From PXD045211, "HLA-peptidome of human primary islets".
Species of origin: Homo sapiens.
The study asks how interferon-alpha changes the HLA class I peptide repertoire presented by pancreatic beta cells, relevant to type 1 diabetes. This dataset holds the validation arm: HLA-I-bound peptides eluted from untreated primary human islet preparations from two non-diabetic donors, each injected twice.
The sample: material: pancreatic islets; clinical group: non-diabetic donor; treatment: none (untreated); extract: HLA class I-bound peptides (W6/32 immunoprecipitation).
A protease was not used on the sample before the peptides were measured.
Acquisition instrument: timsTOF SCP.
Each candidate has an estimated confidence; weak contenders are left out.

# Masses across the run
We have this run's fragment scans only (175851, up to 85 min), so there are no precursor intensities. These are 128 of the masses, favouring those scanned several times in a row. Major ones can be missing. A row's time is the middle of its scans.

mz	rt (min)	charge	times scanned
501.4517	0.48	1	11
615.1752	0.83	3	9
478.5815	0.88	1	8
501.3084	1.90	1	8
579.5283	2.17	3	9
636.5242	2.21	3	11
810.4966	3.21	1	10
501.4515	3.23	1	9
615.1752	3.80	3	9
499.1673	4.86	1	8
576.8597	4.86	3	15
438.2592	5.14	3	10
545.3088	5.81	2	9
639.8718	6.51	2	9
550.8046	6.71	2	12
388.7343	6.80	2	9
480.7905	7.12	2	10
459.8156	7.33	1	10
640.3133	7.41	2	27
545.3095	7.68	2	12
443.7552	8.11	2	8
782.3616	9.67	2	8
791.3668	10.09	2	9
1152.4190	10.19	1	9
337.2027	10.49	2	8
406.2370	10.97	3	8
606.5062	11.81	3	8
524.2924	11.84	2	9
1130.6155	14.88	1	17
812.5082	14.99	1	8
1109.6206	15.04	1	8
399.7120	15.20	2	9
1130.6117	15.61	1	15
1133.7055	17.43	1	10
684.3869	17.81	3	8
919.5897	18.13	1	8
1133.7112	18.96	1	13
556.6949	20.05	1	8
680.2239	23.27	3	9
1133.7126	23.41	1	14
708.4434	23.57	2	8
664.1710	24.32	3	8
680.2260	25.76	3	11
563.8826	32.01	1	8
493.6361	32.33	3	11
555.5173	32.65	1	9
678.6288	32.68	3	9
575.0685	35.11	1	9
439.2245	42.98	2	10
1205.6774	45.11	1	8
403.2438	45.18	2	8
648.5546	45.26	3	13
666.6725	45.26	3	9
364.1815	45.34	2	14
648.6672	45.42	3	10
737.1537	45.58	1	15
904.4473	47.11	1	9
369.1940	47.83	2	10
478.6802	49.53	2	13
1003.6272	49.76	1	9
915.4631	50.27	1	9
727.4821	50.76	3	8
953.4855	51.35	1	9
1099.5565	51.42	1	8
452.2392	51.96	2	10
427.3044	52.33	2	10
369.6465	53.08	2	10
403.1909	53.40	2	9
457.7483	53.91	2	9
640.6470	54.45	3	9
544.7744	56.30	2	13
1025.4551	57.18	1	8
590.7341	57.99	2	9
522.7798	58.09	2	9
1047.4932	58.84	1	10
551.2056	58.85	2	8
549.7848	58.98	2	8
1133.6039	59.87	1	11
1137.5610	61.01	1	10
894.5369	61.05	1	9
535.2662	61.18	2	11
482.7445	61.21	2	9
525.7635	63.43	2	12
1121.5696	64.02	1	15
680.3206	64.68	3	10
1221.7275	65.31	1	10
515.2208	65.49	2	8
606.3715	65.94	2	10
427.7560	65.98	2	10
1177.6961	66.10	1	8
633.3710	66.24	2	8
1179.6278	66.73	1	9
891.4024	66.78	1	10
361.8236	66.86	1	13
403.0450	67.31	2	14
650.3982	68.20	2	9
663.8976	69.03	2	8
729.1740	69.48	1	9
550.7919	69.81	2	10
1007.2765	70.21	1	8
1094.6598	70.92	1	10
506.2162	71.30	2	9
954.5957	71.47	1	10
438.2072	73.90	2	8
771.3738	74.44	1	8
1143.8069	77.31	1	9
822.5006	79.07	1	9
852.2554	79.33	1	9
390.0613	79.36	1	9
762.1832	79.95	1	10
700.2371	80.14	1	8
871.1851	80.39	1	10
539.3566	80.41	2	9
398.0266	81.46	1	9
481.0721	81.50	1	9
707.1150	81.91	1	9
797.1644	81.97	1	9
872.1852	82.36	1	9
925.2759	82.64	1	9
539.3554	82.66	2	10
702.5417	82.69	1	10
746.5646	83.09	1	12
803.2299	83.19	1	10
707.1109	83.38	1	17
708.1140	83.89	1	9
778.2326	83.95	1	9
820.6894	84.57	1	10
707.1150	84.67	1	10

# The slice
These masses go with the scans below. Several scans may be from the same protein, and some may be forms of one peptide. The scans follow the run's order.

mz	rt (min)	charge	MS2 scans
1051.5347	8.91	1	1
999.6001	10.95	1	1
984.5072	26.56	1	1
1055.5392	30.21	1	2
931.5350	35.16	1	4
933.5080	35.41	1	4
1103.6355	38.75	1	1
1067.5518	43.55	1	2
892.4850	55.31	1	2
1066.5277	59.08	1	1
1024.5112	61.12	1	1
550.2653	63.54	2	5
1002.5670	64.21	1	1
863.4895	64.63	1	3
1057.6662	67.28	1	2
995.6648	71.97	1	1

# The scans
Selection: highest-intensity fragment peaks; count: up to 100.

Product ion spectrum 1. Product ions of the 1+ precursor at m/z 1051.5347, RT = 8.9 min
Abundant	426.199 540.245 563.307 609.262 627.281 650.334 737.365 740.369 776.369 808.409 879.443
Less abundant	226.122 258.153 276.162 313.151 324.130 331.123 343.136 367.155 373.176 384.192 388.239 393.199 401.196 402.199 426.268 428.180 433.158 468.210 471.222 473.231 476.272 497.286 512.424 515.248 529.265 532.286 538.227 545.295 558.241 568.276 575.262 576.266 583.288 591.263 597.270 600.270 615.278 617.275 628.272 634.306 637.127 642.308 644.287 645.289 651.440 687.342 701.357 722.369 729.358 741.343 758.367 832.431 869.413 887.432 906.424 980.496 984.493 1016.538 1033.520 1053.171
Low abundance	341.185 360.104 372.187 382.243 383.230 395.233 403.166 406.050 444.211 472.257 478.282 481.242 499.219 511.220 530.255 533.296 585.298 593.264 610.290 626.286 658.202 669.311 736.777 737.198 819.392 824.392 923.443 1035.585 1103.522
Ion assignments:
- 276.162: y2
- 384.192: b5-H2O
- 402.199: b5
- 471.222: b6-H2O
- 476.272: y4
- 545.295: y5-H2O
- 558.241: b7-H2O
- 563.307: y5
- 576.266: b7
- 645.289: b8-H2O
- 650.334: y6
- 737.365: y7
- 758.367: b9-H2O
- 776.369: b9
- 808.409: y8
- 879.443: y9
- 887.432: b10-H2O
- 980.496: y10
- 1033.520: precursor-H2O
Proposed peptide: ATAASSSSLEK (99%)
From: Actin, cytoplasmic 2 (ACTG1, P63261) (or a close relative)

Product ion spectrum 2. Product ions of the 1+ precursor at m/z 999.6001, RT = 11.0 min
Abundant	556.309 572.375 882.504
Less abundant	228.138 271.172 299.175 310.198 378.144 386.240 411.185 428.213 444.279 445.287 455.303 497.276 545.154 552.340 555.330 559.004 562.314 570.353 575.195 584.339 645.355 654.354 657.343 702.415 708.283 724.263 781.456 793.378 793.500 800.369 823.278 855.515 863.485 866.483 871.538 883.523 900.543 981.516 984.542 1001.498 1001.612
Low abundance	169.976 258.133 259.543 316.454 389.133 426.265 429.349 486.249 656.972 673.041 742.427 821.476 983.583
Ion assignments:
- 228.138: b2
- 271.172: a3
- 299.175: b3
- 411.185: b4-NH3
- 426.265: y4-H2O
- 428.213: b4
- 444.279: y4
- 455.303: int(KPKT)
- 556.309: b5
- 572.375: y5
- 781.456: b7
- 882.504: b8
Proposed peptide: NLAEKPKTV (99%)
From: Proteasome adapter and scaffold protein ECM29 (ECPAS, Q5VYK3)

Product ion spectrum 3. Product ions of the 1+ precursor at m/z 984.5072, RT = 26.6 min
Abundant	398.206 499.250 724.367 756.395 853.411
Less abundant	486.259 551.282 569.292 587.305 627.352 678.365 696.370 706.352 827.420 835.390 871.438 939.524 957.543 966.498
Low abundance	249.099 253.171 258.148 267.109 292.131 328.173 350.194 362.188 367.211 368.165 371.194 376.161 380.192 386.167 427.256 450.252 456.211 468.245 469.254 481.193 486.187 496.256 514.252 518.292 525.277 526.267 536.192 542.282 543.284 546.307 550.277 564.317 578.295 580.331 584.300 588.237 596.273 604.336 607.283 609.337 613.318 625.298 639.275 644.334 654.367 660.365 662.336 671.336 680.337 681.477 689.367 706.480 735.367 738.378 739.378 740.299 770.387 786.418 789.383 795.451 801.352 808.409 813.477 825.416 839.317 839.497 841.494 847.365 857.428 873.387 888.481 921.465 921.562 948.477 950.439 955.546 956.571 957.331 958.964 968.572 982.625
Ion assignments:
- 249.099: int(HE-H2O)
- 258.148: int(EK)
- 267.109: int(HE)
- 367.211: int(KTH)
- 368.165: int(THE)
- 380.192: y3-H2O
- 398.206: y3
- 468.245: b4-H2O
- 486.259: b4
- 496.256: int(EKTH)
- 499.250: y4
- 569.292: b5-H2O
- 587.305: b5
- 609.337: y5-H2O
- 627.352: y5
- 696.370: a6
- 706.352: b6-H2O
- 724.367: b6
- 738.378: y6-H2O
- 756.395: y6
- 825.416: a7
- 835.390: b7-H2O
- 853.411: b7
- 966.498: precursor-H2O
Proposed peptide: LDEKTHEL (99%)
From: Pseudouridylate synthase PUS7L (PUS7L, Q9H0K6)

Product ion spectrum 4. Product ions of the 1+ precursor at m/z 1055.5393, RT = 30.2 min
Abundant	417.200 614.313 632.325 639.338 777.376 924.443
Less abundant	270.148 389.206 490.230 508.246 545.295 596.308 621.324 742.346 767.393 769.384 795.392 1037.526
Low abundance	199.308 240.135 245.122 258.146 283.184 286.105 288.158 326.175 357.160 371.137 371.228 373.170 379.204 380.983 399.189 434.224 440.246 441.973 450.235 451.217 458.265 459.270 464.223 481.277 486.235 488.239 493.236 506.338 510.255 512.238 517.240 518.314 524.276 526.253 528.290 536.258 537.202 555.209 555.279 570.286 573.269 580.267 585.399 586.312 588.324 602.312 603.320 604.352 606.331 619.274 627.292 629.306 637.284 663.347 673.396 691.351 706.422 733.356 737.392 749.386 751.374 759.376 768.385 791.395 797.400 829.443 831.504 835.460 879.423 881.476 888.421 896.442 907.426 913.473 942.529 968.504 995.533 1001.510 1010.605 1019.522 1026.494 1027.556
Ion assignments:
- 240.135: int(EK-H2O)
- 258.146: int(EK)
- 288.158: b3
- 371.228: int(LEK)
- 379.204: int(KSY)
- 389.206: a4
- 399.189: b4-H2O
- 417.200: b4
- 458.265: int(SLEK)
- 493.236: y4-H2O
- 508.246: int(EKSY)
- 545.295: b5
- 614.313: b6-H2O
- 621.324: y5-H2O
- 632.325: b6
- 639.338: y5
- 767.393: a7
- 768.385: y6
- 777.376: b7-H2O
- 795.392: b7
- 881.476: y7
- 896.442: a8
- 907.426: b8-NH3
- 924.443: b8
- 968.504: y8
- 1037.526: precursor-H2O
Proposed peptide: SSLEKSYEL (99%)
From: Actin, cytoplasmic 2 (ACTG1, P63261) (or a close relative)

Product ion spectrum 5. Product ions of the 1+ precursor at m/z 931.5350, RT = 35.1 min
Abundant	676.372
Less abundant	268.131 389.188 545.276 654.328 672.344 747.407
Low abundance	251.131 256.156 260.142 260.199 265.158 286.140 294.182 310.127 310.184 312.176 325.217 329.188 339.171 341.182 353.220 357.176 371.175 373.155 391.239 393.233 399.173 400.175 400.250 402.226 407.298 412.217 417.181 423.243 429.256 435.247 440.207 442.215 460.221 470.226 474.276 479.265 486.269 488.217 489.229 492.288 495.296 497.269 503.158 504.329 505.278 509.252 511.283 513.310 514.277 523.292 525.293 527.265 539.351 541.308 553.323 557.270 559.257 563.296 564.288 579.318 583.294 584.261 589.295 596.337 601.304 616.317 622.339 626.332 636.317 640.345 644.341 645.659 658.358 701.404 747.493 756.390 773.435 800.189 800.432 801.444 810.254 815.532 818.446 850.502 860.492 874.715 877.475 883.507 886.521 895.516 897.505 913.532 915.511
Ion assignments:
- 260.142: int(MK)
- 260.199: y2
- 268.131: int(PST-H2O)
- 286.140: int(PST)
- 353.220: b4
- 357.176: int(APST)
- 391.239: y3
- 417.181: int(PSTM)
- 474.276: y4-H2O
- 492.288: y4
- 513.310: a6
- 523.292: b6-H2O
- 541.308: b6
- 545.276: int(PSTMK)
- 579.318: y5
- 644.341: a7
- 654.328: b7-H2O
- 658.358: y6-H2O
- 672.344: b7
- 676.372: y6
- 747.407: y7
- 800.432: b8
- 860.492: y8
- 913.532: precursor-H2O
Proposed peptide: ALAPSTMKI (99%)
From: Actin, cytoplasmic 2 (ACTG1, P63261) (or a close relative)

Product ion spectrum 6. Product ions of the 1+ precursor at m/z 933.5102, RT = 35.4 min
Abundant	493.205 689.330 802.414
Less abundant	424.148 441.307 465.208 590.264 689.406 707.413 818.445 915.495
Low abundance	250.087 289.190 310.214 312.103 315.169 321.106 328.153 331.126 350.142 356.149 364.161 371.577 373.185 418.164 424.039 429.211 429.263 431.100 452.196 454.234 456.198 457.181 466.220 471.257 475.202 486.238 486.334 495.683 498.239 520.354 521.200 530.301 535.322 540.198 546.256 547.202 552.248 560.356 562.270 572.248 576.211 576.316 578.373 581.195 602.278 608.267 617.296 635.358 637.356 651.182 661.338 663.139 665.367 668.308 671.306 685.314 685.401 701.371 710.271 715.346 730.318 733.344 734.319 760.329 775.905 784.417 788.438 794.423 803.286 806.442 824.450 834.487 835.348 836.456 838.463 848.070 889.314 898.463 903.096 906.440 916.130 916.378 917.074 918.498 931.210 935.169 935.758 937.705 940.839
Ion assignments:
- 310.214: int(PVL)
- 328.153: a3
- 356.149: b3
- 364.161: int(EHP)
- 441.307: y4
- 465.208: a4
- 475.202: b4-H2O
- 493.205: b4
- 562.270: a5
- 572.248: b5-H2O
- 578.373: y5
- 590.264: b5
- 661.338: a6
- 671.306: b6-H2O
- 689.330: b6
- 689.406: y6-H2O
- 707.413: y6
- 784.417: b7-H2O
- 802.414: b7
- 818.445: y7-H2O
- 836.456: y7
- 915.495: precursor-H2O
Proposed peptide: PEEHPVLL (99%)
From: Actin, cytoplasmic 2 (ACTG1, P63261) (or a close relative)

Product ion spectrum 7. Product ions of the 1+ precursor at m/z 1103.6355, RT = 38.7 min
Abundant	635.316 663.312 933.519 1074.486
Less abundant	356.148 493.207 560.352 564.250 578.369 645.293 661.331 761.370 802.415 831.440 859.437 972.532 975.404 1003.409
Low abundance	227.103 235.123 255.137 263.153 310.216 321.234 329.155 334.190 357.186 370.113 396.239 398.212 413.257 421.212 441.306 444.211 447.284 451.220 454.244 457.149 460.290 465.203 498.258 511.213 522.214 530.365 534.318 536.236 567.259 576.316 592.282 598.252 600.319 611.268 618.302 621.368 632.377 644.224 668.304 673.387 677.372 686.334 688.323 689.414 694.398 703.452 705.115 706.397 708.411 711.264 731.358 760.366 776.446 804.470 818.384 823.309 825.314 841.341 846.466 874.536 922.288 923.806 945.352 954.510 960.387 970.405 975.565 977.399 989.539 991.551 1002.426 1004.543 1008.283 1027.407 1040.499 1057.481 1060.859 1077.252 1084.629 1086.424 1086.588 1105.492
Relative to scan 6, this peptide measures about 170.13 Da heavier. Shared peaks include that scan's y4 and y5. Moved by the same mass: that scan's b6 to 859.437 (b8 here), b7 to 972.532 (b9 here).
Ion assignments:
- 310.216: int(PVL)
- 334.190: int(HPV)
- 356.148: int(PEE)
- 441.306: y4
- 493.207: int(PEEH)
- 578.369: y5
- 635.316: a6
- 645.293: b6-H2O
- 663.312: b6
- 760.366: b7
- 831.440: a8
- 859.437: b8
- 933.519: y8
- 954.510: b9-H2O
- 972.532: b9
- 1004.543: y9
- 1086.588: precursor-NH3
Proposed peptide: VAPEEHPVLL (90%)
From: Actin, cytoplasmic 2 (ACTG1, P63261) (or a close relative)

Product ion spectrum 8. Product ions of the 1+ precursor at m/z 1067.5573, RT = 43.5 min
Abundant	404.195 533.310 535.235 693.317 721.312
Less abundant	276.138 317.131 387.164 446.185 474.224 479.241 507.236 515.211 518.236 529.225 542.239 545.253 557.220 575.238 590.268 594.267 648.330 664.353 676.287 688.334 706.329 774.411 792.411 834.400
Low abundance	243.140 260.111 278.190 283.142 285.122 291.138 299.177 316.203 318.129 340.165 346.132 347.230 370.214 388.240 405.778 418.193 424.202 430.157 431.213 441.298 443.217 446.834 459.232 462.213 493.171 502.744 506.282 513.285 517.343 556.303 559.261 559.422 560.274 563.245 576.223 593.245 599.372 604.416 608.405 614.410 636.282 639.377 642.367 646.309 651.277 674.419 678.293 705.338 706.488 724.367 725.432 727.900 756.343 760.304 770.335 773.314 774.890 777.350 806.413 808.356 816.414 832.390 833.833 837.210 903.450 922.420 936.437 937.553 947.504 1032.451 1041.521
Ion assignments:
- 276.138: b2
- 347.230: y3
- 404.195: b3
- 431.213: int(MWI)
- 446.185: int(QMW)
- 507.236: a4
- 533.310: y4
- 535.235: b4
- 664.353: y5
- 693.317: a5
- 721.312: b5
- 792.411: y6
- 806.413: a6
- 834.400: b6
Proposed peptide: FQQMWISK (99%)
From: Actin, cytoplasmic 2 (ACTG1, P63261) (or a close relative)

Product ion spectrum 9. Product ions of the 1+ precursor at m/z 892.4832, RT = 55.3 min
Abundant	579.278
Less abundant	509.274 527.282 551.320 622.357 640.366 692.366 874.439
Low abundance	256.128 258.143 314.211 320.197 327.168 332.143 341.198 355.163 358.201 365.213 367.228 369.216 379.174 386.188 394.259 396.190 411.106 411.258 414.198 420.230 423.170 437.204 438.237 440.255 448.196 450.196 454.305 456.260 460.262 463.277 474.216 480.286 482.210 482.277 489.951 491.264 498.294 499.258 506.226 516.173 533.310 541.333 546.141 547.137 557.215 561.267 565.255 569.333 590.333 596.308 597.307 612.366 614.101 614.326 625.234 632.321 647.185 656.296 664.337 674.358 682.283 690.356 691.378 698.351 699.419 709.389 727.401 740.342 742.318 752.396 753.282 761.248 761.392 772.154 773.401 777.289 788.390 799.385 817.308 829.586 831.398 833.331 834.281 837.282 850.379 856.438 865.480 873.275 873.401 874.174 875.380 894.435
Ion assignments:
- 256.128: int(PSA)
- 314.211: b3
- 327.168: int(PSAA)
- 369.216: int(LPSA)
- 411.258: b4
- 414.198: int(PSAAS)
- 480.286: b5-H2O
- 498.294: b5
- 541.333: a6
- 551.320: b6-H2O
- 561.267: y6-H2O
- 569.333: b6
- 579.278: y6
- 612.366: a7
- 622.357: b7-H2O
- 640.366: b7
- 674.358: y7-H2O
- 692.366: y7
- 709.389: b8-H2O
- 727.401: b8
- 761.392: y8-H2O
Proposed peptide: ISLPSAASF (95%)
From: Adhesion G-protein coupled receptor G1 (ADGRG1, Q9Y653)

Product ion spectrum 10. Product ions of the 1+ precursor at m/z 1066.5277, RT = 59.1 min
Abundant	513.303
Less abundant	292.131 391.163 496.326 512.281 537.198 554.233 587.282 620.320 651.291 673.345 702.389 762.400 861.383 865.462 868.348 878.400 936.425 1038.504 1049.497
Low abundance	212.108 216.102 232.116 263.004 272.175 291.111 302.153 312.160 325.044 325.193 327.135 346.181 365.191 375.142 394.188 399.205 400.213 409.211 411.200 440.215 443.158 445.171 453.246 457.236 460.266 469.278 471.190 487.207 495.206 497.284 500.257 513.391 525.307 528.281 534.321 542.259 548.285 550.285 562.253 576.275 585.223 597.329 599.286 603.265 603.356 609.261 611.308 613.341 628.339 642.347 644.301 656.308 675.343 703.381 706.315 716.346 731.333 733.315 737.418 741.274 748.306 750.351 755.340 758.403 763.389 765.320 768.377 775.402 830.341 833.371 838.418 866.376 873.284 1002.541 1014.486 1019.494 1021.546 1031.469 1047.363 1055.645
Ion assignments:
- 292.131: b2
- 325.193: int(PNL)
- 327.135: int(DPN)
- 391.163: int(QFD)
- 411.200: a3
- 440.215: int(DPNL)
- 513.303: y5
- 537.198: b4-NH3
- 554.233: b4
- 611.308: y6-NH3
- 628.339: y6
- 651.291: b5
- 748.306: b6-NH3
- 758.403: y7-NH3
- 765.320: b6
- 775.402: y7
- 861.383: b7-NH3
- 878.400: b7
- 1049.497: precursor-NH3
Proposed peptide: YQFDPNLGI (99%)
From: Proteasome adapter and scaffold protein ECM29 (ECPAS, Q5VYK3)

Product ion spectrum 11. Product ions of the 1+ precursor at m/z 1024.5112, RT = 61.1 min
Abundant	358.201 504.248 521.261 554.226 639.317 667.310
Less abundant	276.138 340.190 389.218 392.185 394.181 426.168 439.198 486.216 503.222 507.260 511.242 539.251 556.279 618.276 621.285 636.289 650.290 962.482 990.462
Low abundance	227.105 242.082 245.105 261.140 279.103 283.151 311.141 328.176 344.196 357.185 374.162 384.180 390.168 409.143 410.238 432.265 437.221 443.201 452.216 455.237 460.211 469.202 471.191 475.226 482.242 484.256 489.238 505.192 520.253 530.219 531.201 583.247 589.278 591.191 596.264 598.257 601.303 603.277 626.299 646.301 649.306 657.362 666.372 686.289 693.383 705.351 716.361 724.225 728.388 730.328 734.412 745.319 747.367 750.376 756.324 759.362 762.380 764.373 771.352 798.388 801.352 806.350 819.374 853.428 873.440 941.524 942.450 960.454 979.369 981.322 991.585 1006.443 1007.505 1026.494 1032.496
Ion assignments:
- 227.105: int(PE)
- 261.140: y2
- 276.138: b2
- 279.103: int(DY)
- 340.190: y3-H2O
- 358.201: y3
- 389.218: b3
- 390.168: int(YPE)
- 392.185: int(IDY)
- 489.238: int(IDYP)
- 504.248: b4
- 505.192: int(DYPE)
- 521.261: y4
- 618.276: y5-H2O
- 636.289: y5
- 639.317: a5
- 649.306: b5-H2O
- 650.290: b5-NH3
- 667.310: b5
- 764.373: b6
Proposed peptide: FQIDYPEI (99%)
From: Splicing factor 3A subunit 2 (SF3A2, Q15428)

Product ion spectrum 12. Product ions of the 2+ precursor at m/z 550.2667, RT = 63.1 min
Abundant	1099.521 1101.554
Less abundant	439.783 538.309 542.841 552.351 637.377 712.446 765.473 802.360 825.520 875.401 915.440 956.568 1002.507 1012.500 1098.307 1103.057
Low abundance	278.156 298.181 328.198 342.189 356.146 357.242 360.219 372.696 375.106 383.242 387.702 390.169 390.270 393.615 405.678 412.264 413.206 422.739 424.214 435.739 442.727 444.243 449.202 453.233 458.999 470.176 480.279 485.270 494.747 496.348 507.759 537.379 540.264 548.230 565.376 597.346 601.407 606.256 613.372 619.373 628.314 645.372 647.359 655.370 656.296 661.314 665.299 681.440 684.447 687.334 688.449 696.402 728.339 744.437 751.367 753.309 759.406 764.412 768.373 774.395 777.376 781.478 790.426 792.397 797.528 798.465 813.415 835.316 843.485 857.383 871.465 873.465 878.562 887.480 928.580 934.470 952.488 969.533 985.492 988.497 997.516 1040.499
Ion assignments:
- 298.181: b3
- 413.206: b4
- 424.214: b7^2
- 540.264: y4
- 687.334: y5
- 802.360: y6
- 915.440: y7
- 1012.500: y8
- 1099.521: precursor
Proposed peptide: SPLDFMRSF (90%)
From: Tigger transposable element-derived protein 5 (TIGD5, Q53EQ6)

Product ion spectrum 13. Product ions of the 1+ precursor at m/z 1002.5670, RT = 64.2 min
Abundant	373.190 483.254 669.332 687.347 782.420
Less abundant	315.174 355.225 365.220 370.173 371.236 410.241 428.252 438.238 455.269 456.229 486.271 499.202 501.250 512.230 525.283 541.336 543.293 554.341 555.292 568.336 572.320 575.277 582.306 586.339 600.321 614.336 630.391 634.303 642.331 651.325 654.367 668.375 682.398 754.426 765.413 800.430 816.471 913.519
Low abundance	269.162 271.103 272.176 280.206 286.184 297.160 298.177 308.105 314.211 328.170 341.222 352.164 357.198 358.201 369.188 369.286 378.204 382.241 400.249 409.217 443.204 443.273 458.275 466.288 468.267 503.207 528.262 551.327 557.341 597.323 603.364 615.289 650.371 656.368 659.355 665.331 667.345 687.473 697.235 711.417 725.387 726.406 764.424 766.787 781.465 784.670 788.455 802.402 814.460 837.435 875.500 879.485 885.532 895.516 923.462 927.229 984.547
Ion assignments:
- 314.211: int(SIL)
- 357.198: int(WIG)
- 371.236: int(GSIL)
- 373.190: b3
- 458.275: a4
- 486.271: b4
- 525.283: b5-H2O
- 543.293: b5
- 572.320: a6
- 582.306: b6-H2O
- 600.321: b6
- 630.391: y7
- 659.355: a7
- 669.332: b7-H2O
- 687.347: b7
- 782.420: b8-H2O
- 800.430: b8
- 816.471: y8
- 885.532: a9
- 895.516: b9-H2O
- 913.519: b9
- 984.547: precursor-H2O
Proposed peptide: SVWIGGSILA (99%)
From: Actin, cytoplasmic 2 (ACTG1, P63261) (or a close relative)

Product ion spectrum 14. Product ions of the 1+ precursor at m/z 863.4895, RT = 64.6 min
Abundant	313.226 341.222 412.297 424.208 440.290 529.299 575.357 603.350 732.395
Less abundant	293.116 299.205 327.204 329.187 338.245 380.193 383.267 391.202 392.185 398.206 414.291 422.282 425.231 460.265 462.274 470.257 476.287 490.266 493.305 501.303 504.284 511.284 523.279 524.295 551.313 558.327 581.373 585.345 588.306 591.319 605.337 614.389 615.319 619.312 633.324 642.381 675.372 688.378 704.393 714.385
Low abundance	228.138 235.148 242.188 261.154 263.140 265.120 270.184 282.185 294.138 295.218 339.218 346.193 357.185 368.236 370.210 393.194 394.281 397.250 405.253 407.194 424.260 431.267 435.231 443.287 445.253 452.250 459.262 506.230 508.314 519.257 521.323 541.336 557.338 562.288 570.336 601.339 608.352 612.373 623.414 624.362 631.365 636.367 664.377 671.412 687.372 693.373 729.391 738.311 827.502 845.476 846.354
Ion assignments:
- 228.138: b3
- 261.154: y2
- 270.184: int(GLV)
- 313.226: a4
- 341.222: b4
- 383.267: int(LGLV)
- 392.185: int(VYE)
- 393.194: int(VYE) 13C
- 412.297: a5
- 422.282: b5-H2O
- 424.208: y3
- 440.290: b5
- 523.279: y4
- 575.357: a6
- 585.345: b6-H2O
- 603.350: b6
- 636.367: y5
- 675.372: y6-H2O
- 693.373: y6
- 704.393: a7
- 714.385: b7-H2O
- 732.395: b7
- 845.476: precursor-H2O
Proposed peptide: GLGLVYEL (98%)
From: Proteasome adapter and scaffold protein ECM29 (ECPAS, Q5VYK3)

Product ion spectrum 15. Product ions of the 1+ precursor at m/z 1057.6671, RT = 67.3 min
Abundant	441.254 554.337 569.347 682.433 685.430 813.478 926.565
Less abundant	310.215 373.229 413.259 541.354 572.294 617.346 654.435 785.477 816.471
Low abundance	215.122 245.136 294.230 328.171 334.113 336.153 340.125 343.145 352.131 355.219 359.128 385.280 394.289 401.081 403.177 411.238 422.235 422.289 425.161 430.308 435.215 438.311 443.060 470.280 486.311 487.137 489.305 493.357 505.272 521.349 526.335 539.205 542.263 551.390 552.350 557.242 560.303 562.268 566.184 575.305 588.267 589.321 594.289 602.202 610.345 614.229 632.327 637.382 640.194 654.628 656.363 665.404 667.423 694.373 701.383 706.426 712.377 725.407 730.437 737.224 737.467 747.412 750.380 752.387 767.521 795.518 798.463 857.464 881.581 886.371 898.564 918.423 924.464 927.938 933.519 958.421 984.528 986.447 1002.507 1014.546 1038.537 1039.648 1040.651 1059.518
Ion assignments:
- 245.136: int(LM)
- 310.215: int(PVI)
- 328.171: int(MPV)
- 373.229: b3
- 441.254: int(LMPV)
- 470.280: b4
- 489.305: y4
- 541.354: a5
- 554.337: int(PVIMI)
- 569.347: b5
- 654.435: a6
- 665.404: b6-NH3
- 682.433: b6
- 685.430: y6
- 785.477: a7
- 813.478: b7
- 816.471: y7
- 898.564: a8
- 926.565: b8
- 1039.648: precursor-H2O
- 1040.651: precursor-H2O 13C
Proposed peptide: KLMPVIMII (99%)
From: Glutamine--fructose-6-phosphate aminotransferase [isomerizing] 1 (GFPT1, Q06210)

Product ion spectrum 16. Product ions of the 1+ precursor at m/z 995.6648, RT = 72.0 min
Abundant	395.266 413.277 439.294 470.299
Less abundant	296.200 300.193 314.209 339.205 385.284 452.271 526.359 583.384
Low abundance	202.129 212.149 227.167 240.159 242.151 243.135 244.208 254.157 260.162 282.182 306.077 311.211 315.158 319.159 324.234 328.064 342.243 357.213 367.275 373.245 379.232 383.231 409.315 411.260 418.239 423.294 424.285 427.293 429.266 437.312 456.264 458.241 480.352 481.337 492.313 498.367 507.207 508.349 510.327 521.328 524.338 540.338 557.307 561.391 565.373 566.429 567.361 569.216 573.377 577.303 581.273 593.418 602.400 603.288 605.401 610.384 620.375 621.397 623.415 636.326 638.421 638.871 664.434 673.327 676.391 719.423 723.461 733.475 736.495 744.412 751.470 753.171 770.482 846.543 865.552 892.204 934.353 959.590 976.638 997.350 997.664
Ion assignments:
- 242.151: y2-H2O
- 260.162: y2
- 282.182: int(LSV-H2O)
- 300.193: int(LSV)
- 314.209: b3
- 324.234: int(IPL)
- 339.205: int(PLQ)
- 373.245: y3
- 385.284: a4
- 395.266: b4-H2O
- 413.277: b4
- 423.294: int(VIPL)
- 470.299: y4
- 498.367: a5
- 508.349: b5-H2O
- 526.359: b5
- 583.384: y5
- 605.401: b6-H2O
- 623.415: b6
- 736.495: b7
- 751.470: y7-H2O
- 846.543: b8-H2O
- 865.552: y8-NH3
Proposed peptide: ILSVIPLQL (99%)
From: Glutamine--fructose-6-phosphate aminotransferase [isomerizing] 1 (GFPT1, Q06210) (or a close relative)

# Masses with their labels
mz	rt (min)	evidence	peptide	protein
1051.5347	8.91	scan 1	ATAASSSSLEK	ACTG1 (or a close relative)
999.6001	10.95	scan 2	NLAEKPKTV	ECPAS
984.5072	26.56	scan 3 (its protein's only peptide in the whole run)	LDEKTHEL	PUS7L (rests on one peptide)
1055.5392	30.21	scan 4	SSLEKSYEL	ACTG1 (or a close relative)
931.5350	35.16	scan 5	ALAPSTMKI	ACTG1 (or a close relative)
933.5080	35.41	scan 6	PEEHPVLL	ACTG1 (or a close relative)
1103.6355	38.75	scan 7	VAPEEHPVLL	ACTG1 (or a close relative)
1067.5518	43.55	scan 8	FQQMWISK	ACTG1 (or a close relative)
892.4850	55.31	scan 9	ISLPSAASF	ADGRG1
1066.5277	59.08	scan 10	YQFDPNLGI	ECPAS
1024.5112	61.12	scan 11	FQIDYPEI	SF3A2
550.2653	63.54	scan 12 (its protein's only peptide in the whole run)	SPLDFMRSF	TIGD5 (rests on one peptide)
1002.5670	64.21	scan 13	SVWIGGSILA	ACTG1 (or a close relative)
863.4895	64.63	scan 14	GLGLVYEL	ECPAS
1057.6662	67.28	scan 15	KLMPVIMII	GFPT1
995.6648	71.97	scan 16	ILSVIPLQL	GFPT1 (or a close relative)

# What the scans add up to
- Scans 1, 4, 5, 6, 7, 8 and 13: 7 peptides of Actin, cytoplasmic 2 (ACTG1, P63261). These scans cover residues 96-105, 228-242, 319-327, 338-347 and 352-359 of its 375 residues. Each could also come from a close relative.
- Scans 2, 10 and 14: 3 peptides of Proteasome adapter and scaffold protein ECM29 (ECPAS, Q5VYK3). These scans cover residues 162-170, 1008-1015 and 1130-1138 of its 1845 residues.
- Scans 15 and 16: 2 peptides of Glutamine--fructose-6-phosphate aminotransferase [isomerizing] 1 (GFPT1, Q06210). These scans cover residues 603-611 and 665-673 of its 699 residues. 1 of the peptides could also come from a close relative.